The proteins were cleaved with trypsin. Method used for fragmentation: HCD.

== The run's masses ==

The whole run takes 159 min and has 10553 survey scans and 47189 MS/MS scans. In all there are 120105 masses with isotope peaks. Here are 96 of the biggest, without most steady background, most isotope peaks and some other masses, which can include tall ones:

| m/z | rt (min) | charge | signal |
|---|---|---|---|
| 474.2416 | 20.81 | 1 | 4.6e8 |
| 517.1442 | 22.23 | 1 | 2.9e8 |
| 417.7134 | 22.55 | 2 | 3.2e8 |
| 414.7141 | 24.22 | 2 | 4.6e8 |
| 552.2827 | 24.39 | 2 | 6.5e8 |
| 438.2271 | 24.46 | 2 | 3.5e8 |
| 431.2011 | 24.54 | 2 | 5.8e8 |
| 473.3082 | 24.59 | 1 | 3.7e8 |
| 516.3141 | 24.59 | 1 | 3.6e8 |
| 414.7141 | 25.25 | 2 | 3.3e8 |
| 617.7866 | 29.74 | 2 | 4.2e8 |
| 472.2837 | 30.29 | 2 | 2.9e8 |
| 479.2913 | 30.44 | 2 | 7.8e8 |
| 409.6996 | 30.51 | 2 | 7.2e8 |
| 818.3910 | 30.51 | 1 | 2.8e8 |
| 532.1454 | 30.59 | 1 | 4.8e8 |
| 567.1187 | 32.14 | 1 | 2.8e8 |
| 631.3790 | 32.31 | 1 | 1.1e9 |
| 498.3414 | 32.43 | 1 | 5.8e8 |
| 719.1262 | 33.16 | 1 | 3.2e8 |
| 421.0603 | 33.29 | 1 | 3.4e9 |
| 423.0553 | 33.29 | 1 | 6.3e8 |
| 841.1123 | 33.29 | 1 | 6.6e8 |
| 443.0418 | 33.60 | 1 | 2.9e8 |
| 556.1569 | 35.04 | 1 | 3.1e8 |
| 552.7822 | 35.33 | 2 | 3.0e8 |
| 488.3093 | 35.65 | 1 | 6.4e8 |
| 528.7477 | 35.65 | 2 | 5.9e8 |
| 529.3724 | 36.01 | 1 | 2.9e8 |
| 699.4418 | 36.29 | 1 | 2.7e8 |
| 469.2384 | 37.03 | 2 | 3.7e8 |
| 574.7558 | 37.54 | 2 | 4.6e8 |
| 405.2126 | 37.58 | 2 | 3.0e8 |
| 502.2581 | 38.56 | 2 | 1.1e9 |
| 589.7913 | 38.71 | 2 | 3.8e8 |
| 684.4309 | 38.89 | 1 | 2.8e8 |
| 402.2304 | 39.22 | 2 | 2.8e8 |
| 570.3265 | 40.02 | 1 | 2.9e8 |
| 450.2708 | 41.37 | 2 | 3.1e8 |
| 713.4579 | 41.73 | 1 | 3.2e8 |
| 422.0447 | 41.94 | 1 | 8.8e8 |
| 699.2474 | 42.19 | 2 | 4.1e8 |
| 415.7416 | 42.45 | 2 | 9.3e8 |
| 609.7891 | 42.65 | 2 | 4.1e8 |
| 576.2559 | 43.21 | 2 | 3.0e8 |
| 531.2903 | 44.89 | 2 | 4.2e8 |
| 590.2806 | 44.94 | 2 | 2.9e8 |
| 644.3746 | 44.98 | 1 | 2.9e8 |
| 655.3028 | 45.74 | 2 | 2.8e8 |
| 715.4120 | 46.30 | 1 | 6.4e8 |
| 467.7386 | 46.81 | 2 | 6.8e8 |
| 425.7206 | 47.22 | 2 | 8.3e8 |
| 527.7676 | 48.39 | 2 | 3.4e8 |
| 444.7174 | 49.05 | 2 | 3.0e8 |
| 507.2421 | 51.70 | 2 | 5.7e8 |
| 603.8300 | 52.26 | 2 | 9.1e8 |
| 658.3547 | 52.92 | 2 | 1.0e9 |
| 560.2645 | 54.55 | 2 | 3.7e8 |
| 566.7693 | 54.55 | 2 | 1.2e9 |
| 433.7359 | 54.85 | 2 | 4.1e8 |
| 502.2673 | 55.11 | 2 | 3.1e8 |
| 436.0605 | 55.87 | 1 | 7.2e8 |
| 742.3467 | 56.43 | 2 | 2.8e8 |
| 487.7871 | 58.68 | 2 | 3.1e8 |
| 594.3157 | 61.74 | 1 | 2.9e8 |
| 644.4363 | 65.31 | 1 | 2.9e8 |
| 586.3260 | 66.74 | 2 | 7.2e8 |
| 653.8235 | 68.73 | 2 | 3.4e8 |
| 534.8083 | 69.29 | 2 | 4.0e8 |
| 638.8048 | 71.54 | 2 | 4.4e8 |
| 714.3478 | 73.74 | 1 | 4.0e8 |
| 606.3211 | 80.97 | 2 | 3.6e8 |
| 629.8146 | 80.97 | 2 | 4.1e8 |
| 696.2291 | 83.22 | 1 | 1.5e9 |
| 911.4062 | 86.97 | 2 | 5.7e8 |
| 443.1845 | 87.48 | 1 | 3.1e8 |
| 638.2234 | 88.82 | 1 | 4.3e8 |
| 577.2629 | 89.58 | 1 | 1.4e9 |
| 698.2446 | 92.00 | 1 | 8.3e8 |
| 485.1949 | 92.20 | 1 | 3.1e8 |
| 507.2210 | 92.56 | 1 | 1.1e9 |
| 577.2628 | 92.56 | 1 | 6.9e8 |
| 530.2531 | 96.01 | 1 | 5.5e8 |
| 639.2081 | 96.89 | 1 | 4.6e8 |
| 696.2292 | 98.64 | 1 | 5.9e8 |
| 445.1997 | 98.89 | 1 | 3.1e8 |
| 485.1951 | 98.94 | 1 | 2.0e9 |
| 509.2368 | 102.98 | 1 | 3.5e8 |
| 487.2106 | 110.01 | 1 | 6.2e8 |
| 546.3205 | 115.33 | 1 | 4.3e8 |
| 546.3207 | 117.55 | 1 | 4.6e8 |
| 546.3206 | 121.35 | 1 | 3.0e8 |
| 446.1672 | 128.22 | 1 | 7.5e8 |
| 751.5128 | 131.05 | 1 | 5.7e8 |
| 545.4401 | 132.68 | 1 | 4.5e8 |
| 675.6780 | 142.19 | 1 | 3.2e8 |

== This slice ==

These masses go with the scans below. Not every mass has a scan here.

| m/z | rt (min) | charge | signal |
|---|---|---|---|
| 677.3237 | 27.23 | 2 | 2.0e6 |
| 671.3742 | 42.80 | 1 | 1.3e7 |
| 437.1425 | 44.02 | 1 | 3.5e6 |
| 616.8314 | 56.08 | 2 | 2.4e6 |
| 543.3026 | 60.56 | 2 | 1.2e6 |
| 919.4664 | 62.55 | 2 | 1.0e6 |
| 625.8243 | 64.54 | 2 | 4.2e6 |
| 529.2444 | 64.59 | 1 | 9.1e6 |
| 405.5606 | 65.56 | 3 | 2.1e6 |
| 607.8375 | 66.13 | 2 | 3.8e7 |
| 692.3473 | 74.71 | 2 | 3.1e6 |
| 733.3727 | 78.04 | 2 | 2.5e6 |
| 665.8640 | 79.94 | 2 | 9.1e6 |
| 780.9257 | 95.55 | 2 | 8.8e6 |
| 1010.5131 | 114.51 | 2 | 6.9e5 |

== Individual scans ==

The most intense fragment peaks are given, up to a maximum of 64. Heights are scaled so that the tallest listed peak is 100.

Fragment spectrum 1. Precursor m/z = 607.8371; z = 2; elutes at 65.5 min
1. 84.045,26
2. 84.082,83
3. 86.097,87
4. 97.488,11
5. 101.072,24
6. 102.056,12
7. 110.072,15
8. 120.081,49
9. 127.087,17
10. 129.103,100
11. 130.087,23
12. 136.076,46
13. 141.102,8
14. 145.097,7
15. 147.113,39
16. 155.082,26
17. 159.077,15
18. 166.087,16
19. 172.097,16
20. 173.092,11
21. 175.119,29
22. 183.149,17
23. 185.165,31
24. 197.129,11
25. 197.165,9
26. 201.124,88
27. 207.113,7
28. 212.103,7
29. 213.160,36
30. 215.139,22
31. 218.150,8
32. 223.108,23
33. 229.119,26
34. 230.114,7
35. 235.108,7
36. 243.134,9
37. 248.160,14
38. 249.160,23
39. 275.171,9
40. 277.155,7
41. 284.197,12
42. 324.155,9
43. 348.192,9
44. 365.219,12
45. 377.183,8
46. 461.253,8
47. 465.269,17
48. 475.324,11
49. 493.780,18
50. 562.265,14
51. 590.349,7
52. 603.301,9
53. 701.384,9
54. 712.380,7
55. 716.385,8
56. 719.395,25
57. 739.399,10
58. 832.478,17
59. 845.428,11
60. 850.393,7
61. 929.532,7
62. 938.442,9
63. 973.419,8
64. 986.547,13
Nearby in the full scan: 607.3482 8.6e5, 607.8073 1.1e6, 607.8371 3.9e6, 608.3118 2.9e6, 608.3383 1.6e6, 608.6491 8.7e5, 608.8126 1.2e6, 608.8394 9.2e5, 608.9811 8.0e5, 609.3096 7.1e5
Assigned peaks: 147.113: y1 | 248.160: y2 | 475.324: y4 | 590.349: y5 | 719.395: y6 | 832.478: y7 | 929.532: y8 | 465.269: y8++ | 986.547: y9 | 493.780: y9++ | 229.119: b2 | 129.103: y1-H2O | 130.087: y1-NH3 | 701.384: y6-H2O | 201.124: a2 | 84.045: imm. E-H2O | 84.082: imm. K-NH3 | 86.097: imm. L/I | 102.056: imm. E
Possible identities:
* DLGPLEDKVTK: 0.99

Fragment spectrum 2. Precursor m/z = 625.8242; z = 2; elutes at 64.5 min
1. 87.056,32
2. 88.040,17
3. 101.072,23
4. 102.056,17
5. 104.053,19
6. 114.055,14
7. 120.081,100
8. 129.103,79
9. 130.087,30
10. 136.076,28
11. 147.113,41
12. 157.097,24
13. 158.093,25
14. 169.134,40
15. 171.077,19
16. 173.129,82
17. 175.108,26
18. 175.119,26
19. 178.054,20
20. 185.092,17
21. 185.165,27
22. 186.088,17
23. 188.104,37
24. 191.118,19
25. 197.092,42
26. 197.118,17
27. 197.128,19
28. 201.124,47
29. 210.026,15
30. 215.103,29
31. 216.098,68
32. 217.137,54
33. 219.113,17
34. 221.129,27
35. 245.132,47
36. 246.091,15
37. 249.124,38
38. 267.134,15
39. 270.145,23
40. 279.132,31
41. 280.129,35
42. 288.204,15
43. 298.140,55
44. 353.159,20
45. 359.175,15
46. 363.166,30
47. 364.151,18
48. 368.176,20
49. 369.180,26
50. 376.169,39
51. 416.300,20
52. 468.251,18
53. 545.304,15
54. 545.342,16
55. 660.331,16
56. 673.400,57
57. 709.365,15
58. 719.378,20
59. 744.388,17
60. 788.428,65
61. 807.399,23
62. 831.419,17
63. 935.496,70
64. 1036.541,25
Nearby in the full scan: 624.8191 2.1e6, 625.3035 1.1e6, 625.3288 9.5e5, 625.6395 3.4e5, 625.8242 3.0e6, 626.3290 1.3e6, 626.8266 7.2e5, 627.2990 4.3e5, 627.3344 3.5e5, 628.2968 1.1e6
Assigned peaks: 147.113: y1 | 416.300: y3 | 545.342: y4 | 673.400: y5 | 788.428: y6 | 935.496: y7 | 468.251: y7++ | 1036.541: y8 | 114.055: b1 | 215.103: b2 | 129.103: y1-H2O | 130.087: y1-NH3 | 197.092: b2-H2O | 298.140: b3-H2O | 364.151: int(TFD) | 88.040: imm. D | 101.072: imm. Q | 102.056: imm. E | 120.081: imm. F
Possible identities:
* (ac)-ATTFDQELRK: 0.99

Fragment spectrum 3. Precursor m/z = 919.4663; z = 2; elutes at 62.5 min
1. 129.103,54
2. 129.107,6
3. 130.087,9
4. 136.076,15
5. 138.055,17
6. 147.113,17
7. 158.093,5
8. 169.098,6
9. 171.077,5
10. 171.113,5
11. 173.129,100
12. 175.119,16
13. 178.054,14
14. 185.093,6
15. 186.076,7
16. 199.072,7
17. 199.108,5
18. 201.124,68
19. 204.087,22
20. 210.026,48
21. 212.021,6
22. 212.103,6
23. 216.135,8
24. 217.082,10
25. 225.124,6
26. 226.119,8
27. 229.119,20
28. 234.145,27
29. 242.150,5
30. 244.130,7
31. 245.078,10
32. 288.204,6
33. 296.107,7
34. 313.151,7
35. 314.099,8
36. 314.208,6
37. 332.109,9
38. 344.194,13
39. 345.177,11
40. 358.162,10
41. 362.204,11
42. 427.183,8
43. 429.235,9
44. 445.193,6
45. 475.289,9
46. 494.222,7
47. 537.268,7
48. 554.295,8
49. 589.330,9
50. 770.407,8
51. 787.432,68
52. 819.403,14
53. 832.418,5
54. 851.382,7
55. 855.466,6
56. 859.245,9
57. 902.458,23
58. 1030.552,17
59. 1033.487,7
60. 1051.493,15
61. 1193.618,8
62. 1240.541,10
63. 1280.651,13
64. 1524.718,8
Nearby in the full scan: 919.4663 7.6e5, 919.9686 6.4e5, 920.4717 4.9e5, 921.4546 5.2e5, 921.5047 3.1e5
Assigned peaks: 147.113: y1 | 234.145: y2 | 362.204: y3 | 475.289: y4 | 589.330: y5 | 787.432: y7 | 902.458: y8 | 1030.552: y9 | 1193.618: y10 | 1280.651: y11 | 1524.718: y13 | 819.403: y14++ | 201.124: b2 | 314.208: b3 | 429.235: b4 | 1051.493: b9 | 129.103: y1-H2O | 130.087: y1-NH3 | 216.135: y2-H2O | 344.194: y3-H2O | 345.177: y3-NH3 | 770.407: y7-NH3 | 1033.487: b9-H2O | 173.129: a2 | 171.113: int(PT-CO) | 199.072: int(ES-H2O) | 199.108: int(PT) | 217.082: int(ES) | 229.119: int(LD) | 242.150: int(LQ) | 244.130: int(KD) | 245.078: int(DE) | 313.151: int(PTN) | 314.099: int(DES-H2O) | 332.109: int(DES) | 358.162: int(LDE) | 445.193: int(LDES) | 494.222: int(SYKD) | 554.295: int(PTNLQ) | 136.076: imm. Y
Possible identities:
* TVLDESYKDPTNLQSK: 0.99

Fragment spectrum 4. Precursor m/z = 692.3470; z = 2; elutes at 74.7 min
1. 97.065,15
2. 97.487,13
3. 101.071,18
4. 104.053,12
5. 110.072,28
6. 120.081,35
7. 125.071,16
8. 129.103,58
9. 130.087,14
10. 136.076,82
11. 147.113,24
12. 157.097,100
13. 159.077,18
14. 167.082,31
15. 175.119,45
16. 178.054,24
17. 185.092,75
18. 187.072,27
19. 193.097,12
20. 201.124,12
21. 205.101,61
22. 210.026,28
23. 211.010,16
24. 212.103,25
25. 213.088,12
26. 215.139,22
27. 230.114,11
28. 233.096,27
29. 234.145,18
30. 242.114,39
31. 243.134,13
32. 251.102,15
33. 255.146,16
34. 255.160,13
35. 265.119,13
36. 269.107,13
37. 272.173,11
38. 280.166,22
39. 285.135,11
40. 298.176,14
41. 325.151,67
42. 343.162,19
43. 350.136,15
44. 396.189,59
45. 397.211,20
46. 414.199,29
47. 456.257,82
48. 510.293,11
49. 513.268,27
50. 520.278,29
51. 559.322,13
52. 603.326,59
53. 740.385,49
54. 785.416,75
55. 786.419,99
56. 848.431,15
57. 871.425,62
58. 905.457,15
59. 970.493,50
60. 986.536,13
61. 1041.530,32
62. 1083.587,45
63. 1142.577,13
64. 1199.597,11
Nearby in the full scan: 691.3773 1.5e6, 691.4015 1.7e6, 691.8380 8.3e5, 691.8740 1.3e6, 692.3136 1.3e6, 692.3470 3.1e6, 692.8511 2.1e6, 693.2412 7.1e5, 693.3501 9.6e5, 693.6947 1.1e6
Assigned peaks: 175.119: y1 | 272.173: y2 | 456.257: y4 | 603.326: y5 | 740.385: y6 | 871.425: y7 | 970.493: y8 | 1041.530: y9 | 1142.577: y10 | 1199.597: y11 | 185.092: b2 | 242.114: b3 | 343.162: b4 | 414.199: b5 | 513.268: b6 | 255.146: y2-NH3 | 167.082: b2-H2O | 325.151: b4-H2O | 396.189: b5-H2O | 157.097: a2 | 159.077: int(GT) | 212.103: int(AGT-H2O) | 230.114: int(AGT) | 269.107: int(MH) | 285.135: int(HF) | 104.053: imm. M | 110.072: imm. H | 120.081: imm. F
Possible identities:
* (ac)-AAGTAVMHFPSPR: 0.99

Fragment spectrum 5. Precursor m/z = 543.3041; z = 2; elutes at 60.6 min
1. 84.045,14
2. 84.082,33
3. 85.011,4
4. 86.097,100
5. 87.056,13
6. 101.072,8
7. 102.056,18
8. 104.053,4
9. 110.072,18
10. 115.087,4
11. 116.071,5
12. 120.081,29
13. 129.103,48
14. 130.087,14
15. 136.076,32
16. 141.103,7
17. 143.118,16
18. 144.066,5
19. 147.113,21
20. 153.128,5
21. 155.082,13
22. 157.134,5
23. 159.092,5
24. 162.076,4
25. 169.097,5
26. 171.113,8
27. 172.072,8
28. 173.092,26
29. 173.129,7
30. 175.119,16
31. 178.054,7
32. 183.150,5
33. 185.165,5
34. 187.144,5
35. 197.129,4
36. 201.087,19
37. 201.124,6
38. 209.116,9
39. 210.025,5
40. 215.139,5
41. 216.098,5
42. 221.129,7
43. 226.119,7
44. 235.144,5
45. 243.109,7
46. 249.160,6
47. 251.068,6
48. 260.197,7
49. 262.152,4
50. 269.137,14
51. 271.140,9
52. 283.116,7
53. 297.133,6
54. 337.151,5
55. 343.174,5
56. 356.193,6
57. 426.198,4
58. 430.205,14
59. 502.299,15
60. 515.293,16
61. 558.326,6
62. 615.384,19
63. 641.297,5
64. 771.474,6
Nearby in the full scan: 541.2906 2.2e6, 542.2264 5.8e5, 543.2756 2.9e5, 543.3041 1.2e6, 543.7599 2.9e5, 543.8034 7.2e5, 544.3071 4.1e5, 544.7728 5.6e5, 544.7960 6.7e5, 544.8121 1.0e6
Assigned peaks: 147.113: y1 | 260.197: y2 | 502.299: y5 | 615.384: y6 | 771.474: y8 | 201.087: b2 | 129.103: y1-H2O | 130.087: y1-NH3 | 173.092: a2 | 243.109: int(GNA) | 271.140: int(NGV) | 356.193: int(LGNA) | 84.045: imm. E-H2O | 84.082: imm. K-NH3 | 86.097: imm. L/I | 87.056: imm. N | 102.056: imm. E
Possible identities:
* AENGVLGNALK: 0.99

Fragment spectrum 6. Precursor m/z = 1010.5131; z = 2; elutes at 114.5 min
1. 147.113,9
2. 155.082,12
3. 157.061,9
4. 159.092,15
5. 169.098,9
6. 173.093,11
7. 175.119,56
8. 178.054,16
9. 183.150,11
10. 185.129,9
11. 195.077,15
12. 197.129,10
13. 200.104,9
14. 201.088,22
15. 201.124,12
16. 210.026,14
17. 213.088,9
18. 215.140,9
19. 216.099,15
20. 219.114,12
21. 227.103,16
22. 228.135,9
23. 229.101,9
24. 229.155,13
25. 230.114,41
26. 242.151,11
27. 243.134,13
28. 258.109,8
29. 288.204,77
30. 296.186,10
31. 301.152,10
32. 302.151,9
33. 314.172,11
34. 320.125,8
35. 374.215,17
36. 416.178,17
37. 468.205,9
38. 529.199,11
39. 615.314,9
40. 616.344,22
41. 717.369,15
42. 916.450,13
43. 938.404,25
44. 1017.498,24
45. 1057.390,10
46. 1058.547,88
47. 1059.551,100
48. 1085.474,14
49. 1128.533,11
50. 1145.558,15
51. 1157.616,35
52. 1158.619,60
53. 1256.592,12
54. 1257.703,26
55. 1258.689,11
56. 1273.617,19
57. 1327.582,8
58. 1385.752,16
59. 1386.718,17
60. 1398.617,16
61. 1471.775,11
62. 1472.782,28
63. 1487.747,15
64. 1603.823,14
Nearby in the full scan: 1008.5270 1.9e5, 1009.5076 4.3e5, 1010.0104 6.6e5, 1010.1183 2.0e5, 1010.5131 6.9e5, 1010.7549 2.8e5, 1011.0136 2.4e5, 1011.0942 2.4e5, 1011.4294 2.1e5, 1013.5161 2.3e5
Assigned peaks: 175.119: y1 | 374.215: y3 | 616.344: y5 | 916.450: y8 | 1017.498: y9 | 1145.558: y10 | 1273.617: y11 | 1487.747: y13 | 201.088: b2 | 314.172: b3 | 1128.533: y10-NH3 | 1256.592: y11-NH3 | 615.314: b6-H2O | 173.093: a2 | 301.152: int(QTA)
Possible identities:
* EAIFATLQQTANDLEAQR picked at isotope +1: 0.99

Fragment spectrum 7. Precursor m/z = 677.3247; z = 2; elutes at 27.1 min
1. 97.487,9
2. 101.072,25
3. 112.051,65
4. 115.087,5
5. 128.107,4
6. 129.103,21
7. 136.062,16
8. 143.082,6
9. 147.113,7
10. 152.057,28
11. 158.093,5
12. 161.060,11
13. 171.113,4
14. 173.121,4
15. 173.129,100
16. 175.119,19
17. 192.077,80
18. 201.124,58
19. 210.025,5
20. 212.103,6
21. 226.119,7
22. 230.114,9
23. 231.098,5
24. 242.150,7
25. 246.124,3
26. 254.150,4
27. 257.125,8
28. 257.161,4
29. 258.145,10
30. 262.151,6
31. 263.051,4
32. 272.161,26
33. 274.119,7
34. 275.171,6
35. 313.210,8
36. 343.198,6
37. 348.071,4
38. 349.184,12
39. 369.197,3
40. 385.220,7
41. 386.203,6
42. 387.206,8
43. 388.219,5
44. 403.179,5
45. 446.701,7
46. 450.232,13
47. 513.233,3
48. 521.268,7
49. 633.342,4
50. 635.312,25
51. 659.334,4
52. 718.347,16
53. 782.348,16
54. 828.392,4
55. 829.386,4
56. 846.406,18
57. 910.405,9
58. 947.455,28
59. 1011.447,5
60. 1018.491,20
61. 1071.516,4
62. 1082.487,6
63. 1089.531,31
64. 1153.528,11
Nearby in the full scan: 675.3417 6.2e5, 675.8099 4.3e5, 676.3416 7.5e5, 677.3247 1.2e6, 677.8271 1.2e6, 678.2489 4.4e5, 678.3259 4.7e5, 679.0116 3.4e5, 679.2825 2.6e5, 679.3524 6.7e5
Assigned peaks: 175.119: y1 | 262.151: y2 | 349.184: y3 | 450.232: y4 | 521.268: y5 | 635.312: y6 | 782.348: y7 | 910.405: y8 | 1011.447: y9 | 1082.487: y10 | 1153.528: y11 | 201.124: b2 | 272.161: b3 | 343.198: b4 | 158.093: y1-NH3 | 718.347: y7-CH4SO | 846.406: y8-CH4SO | 446.701: y8-H2O++ | 947.455: y9-CH4SO | 1018.491: y10-CH4SO | 1089.531: y11-CH4SO | 254.150: b3-H2O | 173.129: a2 | 242.150: int(VAA) | 101.072: imm. Q
Possible identities:
* TVAATQM(ox)NATSSR: 0.99

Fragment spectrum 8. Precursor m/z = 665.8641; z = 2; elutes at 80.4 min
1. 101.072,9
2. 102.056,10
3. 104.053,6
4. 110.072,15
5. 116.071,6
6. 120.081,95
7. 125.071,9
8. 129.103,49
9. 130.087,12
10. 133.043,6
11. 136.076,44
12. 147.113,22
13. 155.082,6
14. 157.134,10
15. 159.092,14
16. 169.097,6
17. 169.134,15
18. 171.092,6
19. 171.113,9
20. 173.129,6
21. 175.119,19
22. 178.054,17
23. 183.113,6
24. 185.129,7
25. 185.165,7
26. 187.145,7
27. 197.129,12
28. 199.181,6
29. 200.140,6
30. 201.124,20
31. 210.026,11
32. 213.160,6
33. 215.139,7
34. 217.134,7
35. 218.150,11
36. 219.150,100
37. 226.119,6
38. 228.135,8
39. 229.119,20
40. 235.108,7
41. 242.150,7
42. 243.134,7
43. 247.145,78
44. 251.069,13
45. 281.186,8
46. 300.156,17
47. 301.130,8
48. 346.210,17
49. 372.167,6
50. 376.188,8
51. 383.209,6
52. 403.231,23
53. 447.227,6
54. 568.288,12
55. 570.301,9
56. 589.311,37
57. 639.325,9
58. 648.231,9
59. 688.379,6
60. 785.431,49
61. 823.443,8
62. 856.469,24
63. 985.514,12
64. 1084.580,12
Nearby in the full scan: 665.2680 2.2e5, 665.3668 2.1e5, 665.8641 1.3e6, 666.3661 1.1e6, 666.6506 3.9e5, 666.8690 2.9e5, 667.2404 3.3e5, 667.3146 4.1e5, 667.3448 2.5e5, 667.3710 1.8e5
Assigned peaks: 147.113: y1 | 218.150: y2 | 403.231: y5 | 589.311: y6 | 688.379: y7 | 785.431: y8 | 856.469: y9 | 1084.580: y11 | 247.145: b2 | 346.210: b3 | 985.514: b9 | 129.103: y1-H2O | 130.087: y1-NH3 | 200.140: y2-H2O | 201.124: y2-NH3 | 219.150: a2 | 169.097: int(AP) | 169.134: int(PV-CO) | 197.129: int(PV) | 229.119: int(VE) | 300.156: int(VEA) | 301.130: int(WGG) | 372.167: int(WGGA) | 376.188: int(FVE) | 383.209: int(PVW) | 447.227: int(FVEA) | 568.288: int(PVWGGA) | 102.056: imm. E | 120.081: imm. F | 159.092: imm. W
Possible identities:
* VFVEAPVWGGAAK: 0.99

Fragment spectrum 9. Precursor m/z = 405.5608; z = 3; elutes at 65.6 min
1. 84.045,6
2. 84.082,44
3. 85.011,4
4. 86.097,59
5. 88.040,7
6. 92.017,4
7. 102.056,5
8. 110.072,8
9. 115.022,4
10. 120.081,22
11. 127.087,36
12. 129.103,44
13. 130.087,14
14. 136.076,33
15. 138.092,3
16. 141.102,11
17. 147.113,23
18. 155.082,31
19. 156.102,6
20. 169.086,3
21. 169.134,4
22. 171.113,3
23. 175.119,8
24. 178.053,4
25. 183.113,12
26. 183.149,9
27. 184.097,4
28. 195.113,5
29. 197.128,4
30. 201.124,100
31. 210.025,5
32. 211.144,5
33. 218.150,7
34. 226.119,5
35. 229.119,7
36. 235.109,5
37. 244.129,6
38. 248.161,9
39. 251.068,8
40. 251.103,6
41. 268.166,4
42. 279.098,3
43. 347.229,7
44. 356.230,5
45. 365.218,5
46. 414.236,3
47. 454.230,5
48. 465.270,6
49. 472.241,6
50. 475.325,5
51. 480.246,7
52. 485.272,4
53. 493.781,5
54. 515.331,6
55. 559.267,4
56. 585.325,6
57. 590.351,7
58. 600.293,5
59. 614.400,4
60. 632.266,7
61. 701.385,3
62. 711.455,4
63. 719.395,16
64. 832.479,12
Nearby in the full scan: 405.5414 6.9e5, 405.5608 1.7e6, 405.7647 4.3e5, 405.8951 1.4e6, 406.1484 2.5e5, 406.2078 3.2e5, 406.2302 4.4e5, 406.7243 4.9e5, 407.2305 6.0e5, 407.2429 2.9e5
The same neutral mass as scan 1, in a different charge state and at about the same time. Recurring here: that scan's y1, y2, y4, y5, y6, y7, y8++ and y9++.
Assigned peaks: 147.113: y1 | 248.161: y2 | 347.229: y3 | 475.325: y4 | 590.351: y5 | 719.395: y6 | 832.479: y7 | 465.270: y8++ | 493.781: y9++ | 229.119: b2 | 129.103: y1-H2O | 130.087: y1-NH3 | 701.385: y6-H2O | 485.272: y9-NH3++ | 88.040: a1 | 201.124: a2 | 268.166: int(LGP) | 472.241: int(EDKV) | 84.045: imm. E-H2O | 84.082: imm. K-NH3 | 86.097: imm. L/I | 102.056: imm. E
Possible identities:
* DLGPLEDKVTK: 0.99

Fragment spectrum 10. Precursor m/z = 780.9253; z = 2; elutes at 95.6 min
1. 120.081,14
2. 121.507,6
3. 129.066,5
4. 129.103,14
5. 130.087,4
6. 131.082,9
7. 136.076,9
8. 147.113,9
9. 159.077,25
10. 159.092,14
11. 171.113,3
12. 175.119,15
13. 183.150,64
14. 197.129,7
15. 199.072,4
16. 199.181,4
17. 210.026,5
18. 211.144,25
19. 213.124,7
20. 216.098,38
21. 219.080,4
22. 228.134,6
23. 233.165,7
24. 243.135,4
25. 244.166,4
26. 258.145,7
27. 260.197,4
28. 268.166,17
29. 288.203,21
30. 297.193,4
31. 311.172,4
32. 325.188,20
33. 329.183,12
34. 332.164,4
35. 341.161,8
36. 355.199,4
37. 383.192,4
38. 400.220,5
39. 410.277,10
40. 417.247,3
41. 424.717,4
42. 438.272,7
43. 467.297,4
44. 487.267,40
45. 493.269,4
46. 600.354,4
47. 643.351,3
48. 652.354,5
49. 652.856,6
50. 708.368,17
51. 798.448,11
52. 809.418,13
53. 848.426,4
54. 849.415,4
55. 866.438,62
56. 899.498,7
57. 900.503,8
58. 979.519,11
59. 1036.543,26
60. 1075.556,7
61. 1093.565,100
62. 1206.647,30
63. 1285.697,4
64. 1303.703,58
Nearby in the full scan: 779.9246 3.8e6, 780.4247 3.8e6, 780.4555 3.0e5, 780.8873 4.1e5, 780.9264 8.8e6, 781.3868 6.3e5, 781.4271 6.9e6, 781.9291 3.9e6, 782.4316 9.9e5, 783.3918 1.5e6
Assigned peaks: 175.119: y1 | 288.203: y2 | 417.247: y3 | 708.368: y6 | 809.418: y7 | 866.438: y8 | 979.519: y9 | 1036.543: y10 | 1093.565: y11 | 1206.647: y12 | 1303.703: y13 | 652.354: y13++ | 159.077: b2 | 258.145: b3 | 355.199: b4 | 400.220: y3-NH3 | 848.426: y8-H2O | 849.415: y8-NH3 | 424.717: y8-H2O++ | 1075.556: y11-H2O | 1285.697: y13-H2O | 643.351: y13-H2O++ | 131.082: a2 | 171.113: int(AV) | 183.150: int(PL-CO) | 197.129: int(VP) | 211.144: int(PL) | 216.098: int(GTG) | 228.134: int(LGG) | 243.135: int(EL) | 268.166: int(AVP) | 325.188: int(PLGG) | 329.183: int(GLGT) | 438.272: int(PLGGL) | 120.081: imm. F | 652.856: y13++ isotope
Possible identities:
* SAVPLGGLGTGSFELR: 0.99

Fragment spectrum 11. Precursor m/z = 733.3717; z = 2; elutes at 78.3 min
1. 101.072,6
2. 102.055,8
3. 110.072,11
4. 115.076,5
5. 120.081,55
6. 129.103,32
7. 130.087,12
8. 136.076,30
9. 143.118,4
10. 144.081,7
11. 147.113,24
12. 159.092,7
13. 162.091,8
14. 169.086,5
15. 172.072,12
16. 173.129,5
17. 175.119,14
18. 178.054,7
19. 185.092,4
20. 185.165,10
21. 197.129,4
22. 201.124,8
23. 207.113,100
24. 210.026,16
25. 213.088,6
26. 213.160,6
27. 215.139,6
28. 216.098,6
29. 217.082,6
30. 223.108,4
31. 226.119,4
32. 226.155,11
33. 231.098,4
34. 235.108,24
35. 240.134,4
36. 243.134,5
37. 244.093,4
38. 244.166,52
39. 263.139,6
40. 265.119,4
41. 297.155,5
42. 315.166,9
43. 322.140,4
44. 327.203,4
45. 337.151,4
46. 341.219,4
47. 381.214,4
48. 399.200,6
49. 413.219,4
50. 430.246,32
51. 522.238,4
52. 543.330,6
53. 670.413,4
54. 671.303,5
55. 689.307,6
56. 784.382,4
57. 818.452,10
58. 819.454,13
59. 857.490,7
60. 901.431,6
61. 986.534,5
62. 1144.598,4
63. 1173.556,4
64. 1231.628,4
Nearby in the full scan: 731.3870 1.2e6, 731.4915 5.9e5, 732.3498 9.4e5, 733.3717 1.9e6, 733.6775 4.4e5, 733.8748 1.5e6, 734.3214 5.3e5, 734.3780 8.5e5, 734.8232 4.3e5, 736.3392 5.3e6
Assigned peaks: 147.113: y1 | 244.166: y2 | 430.246: y3 | 543.330: y4 | 857.490: y7 | 986.534: y8 | 1144.598: y10 | 1231.628: y11 | 235.108: b2 | 322.140: b3 | 129.103: y1-H2O | 130.087: y1-NH3 | 226.155: y2-H2O | 413.219: y3-NH3 | 207.113: a2 | 185.165: int(VI-CO) | 213.088: int(TE-H2O) | 213.160: int(VI) | 216.098: int(TN) | 231.098: int(TE) | 297.155: int(TNV-H2O) | 315.166: int(TNV) | 327.203: int(NVI) | 102.055: imm. E | 120.081: imm. F | 159.092: imm. W
Possible identities:
* SFSGTETNVIWPK: 0.99

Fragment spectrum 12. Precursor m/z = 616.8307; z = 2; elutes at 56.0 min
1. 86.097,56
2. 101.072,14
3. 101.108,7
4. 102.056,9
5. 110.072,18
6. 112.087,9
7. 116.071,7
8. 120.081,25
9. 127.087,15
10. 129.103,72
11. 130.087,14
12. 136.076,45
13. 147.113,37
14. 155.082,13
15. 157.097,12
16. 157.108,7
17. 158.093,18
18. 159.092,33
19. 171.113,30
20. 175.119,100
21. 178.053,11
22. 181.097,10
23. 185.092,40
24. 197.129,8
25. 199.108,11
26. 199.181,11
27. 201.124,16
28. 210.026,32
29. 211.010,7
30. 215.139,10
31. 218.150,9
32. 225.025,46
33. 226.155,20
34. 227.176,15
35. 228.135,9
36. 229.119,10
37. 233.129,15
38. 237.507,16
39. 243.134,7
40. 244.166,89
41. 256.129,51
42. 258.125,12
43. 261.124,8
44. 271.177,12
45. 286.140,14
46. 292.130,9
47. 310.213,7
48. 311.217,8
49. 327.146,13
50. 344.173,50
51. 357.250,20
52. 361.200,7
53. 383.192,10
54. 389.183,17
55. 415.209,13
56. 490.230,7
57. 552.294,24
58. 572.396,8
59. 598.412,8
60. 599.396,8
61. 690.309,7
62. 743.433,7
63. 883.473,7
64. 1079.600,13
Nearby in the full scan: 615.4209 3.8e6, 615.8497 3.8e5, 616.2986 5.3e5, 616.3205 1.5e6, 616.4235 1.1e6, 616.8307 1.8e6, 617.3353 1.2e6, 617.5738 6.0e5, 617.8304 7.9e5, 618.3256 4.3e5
Assigned peaks: 147.113: y1 | 244.166: y2 | 743.433: y7 | 199.108: b2 | 490.230: b4 | 690.309: b6 | 129.103: y1-H2O | 130.087: y1-NH3 | 226.155: y2-H2O | 181.097: b2-H2O | 171.113: a2 | 389.183: int(PYQ) | 101.072: imm. Q | 101.108: imm. K | 102.056: imm. E | 136.076: imm. Y
Possible identities:
* TPYQAEVTVPK: 0.99

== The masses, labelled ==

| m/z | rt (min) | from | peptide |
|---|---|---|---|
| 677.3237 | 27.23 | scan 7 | TVAATQM(ox)NATSSR |
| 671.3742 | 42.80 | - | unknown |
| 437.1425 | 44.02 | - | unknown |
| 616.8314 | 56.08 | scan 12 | TPYQAEVTVPK |
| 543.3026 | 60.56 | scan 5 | AENGVLGNALK |
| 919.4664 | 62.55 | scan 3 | TVLDESYKDPTNLQSK |
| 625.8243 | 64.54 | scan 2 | (ac)-ATTFDQELRK |
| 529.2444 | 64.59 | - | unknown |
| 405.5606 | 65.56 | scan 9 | DLGPLEDKVTK |
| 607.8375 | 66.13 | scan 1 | DLGPLEDKVTK |
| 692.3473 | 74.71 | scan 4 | (ac)-AAGTAVMHFPSPR |
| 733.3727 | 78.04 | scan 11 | SFSGTETNVIWPK |
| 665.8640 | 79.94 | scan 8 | VFVEAPVWGGAAK |
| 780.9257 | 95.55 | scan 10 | SAVPLGGLGTGSFELR |
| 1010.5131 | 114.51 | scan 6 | EAIFATLQQTANDLEAQR picked at isotope +1 |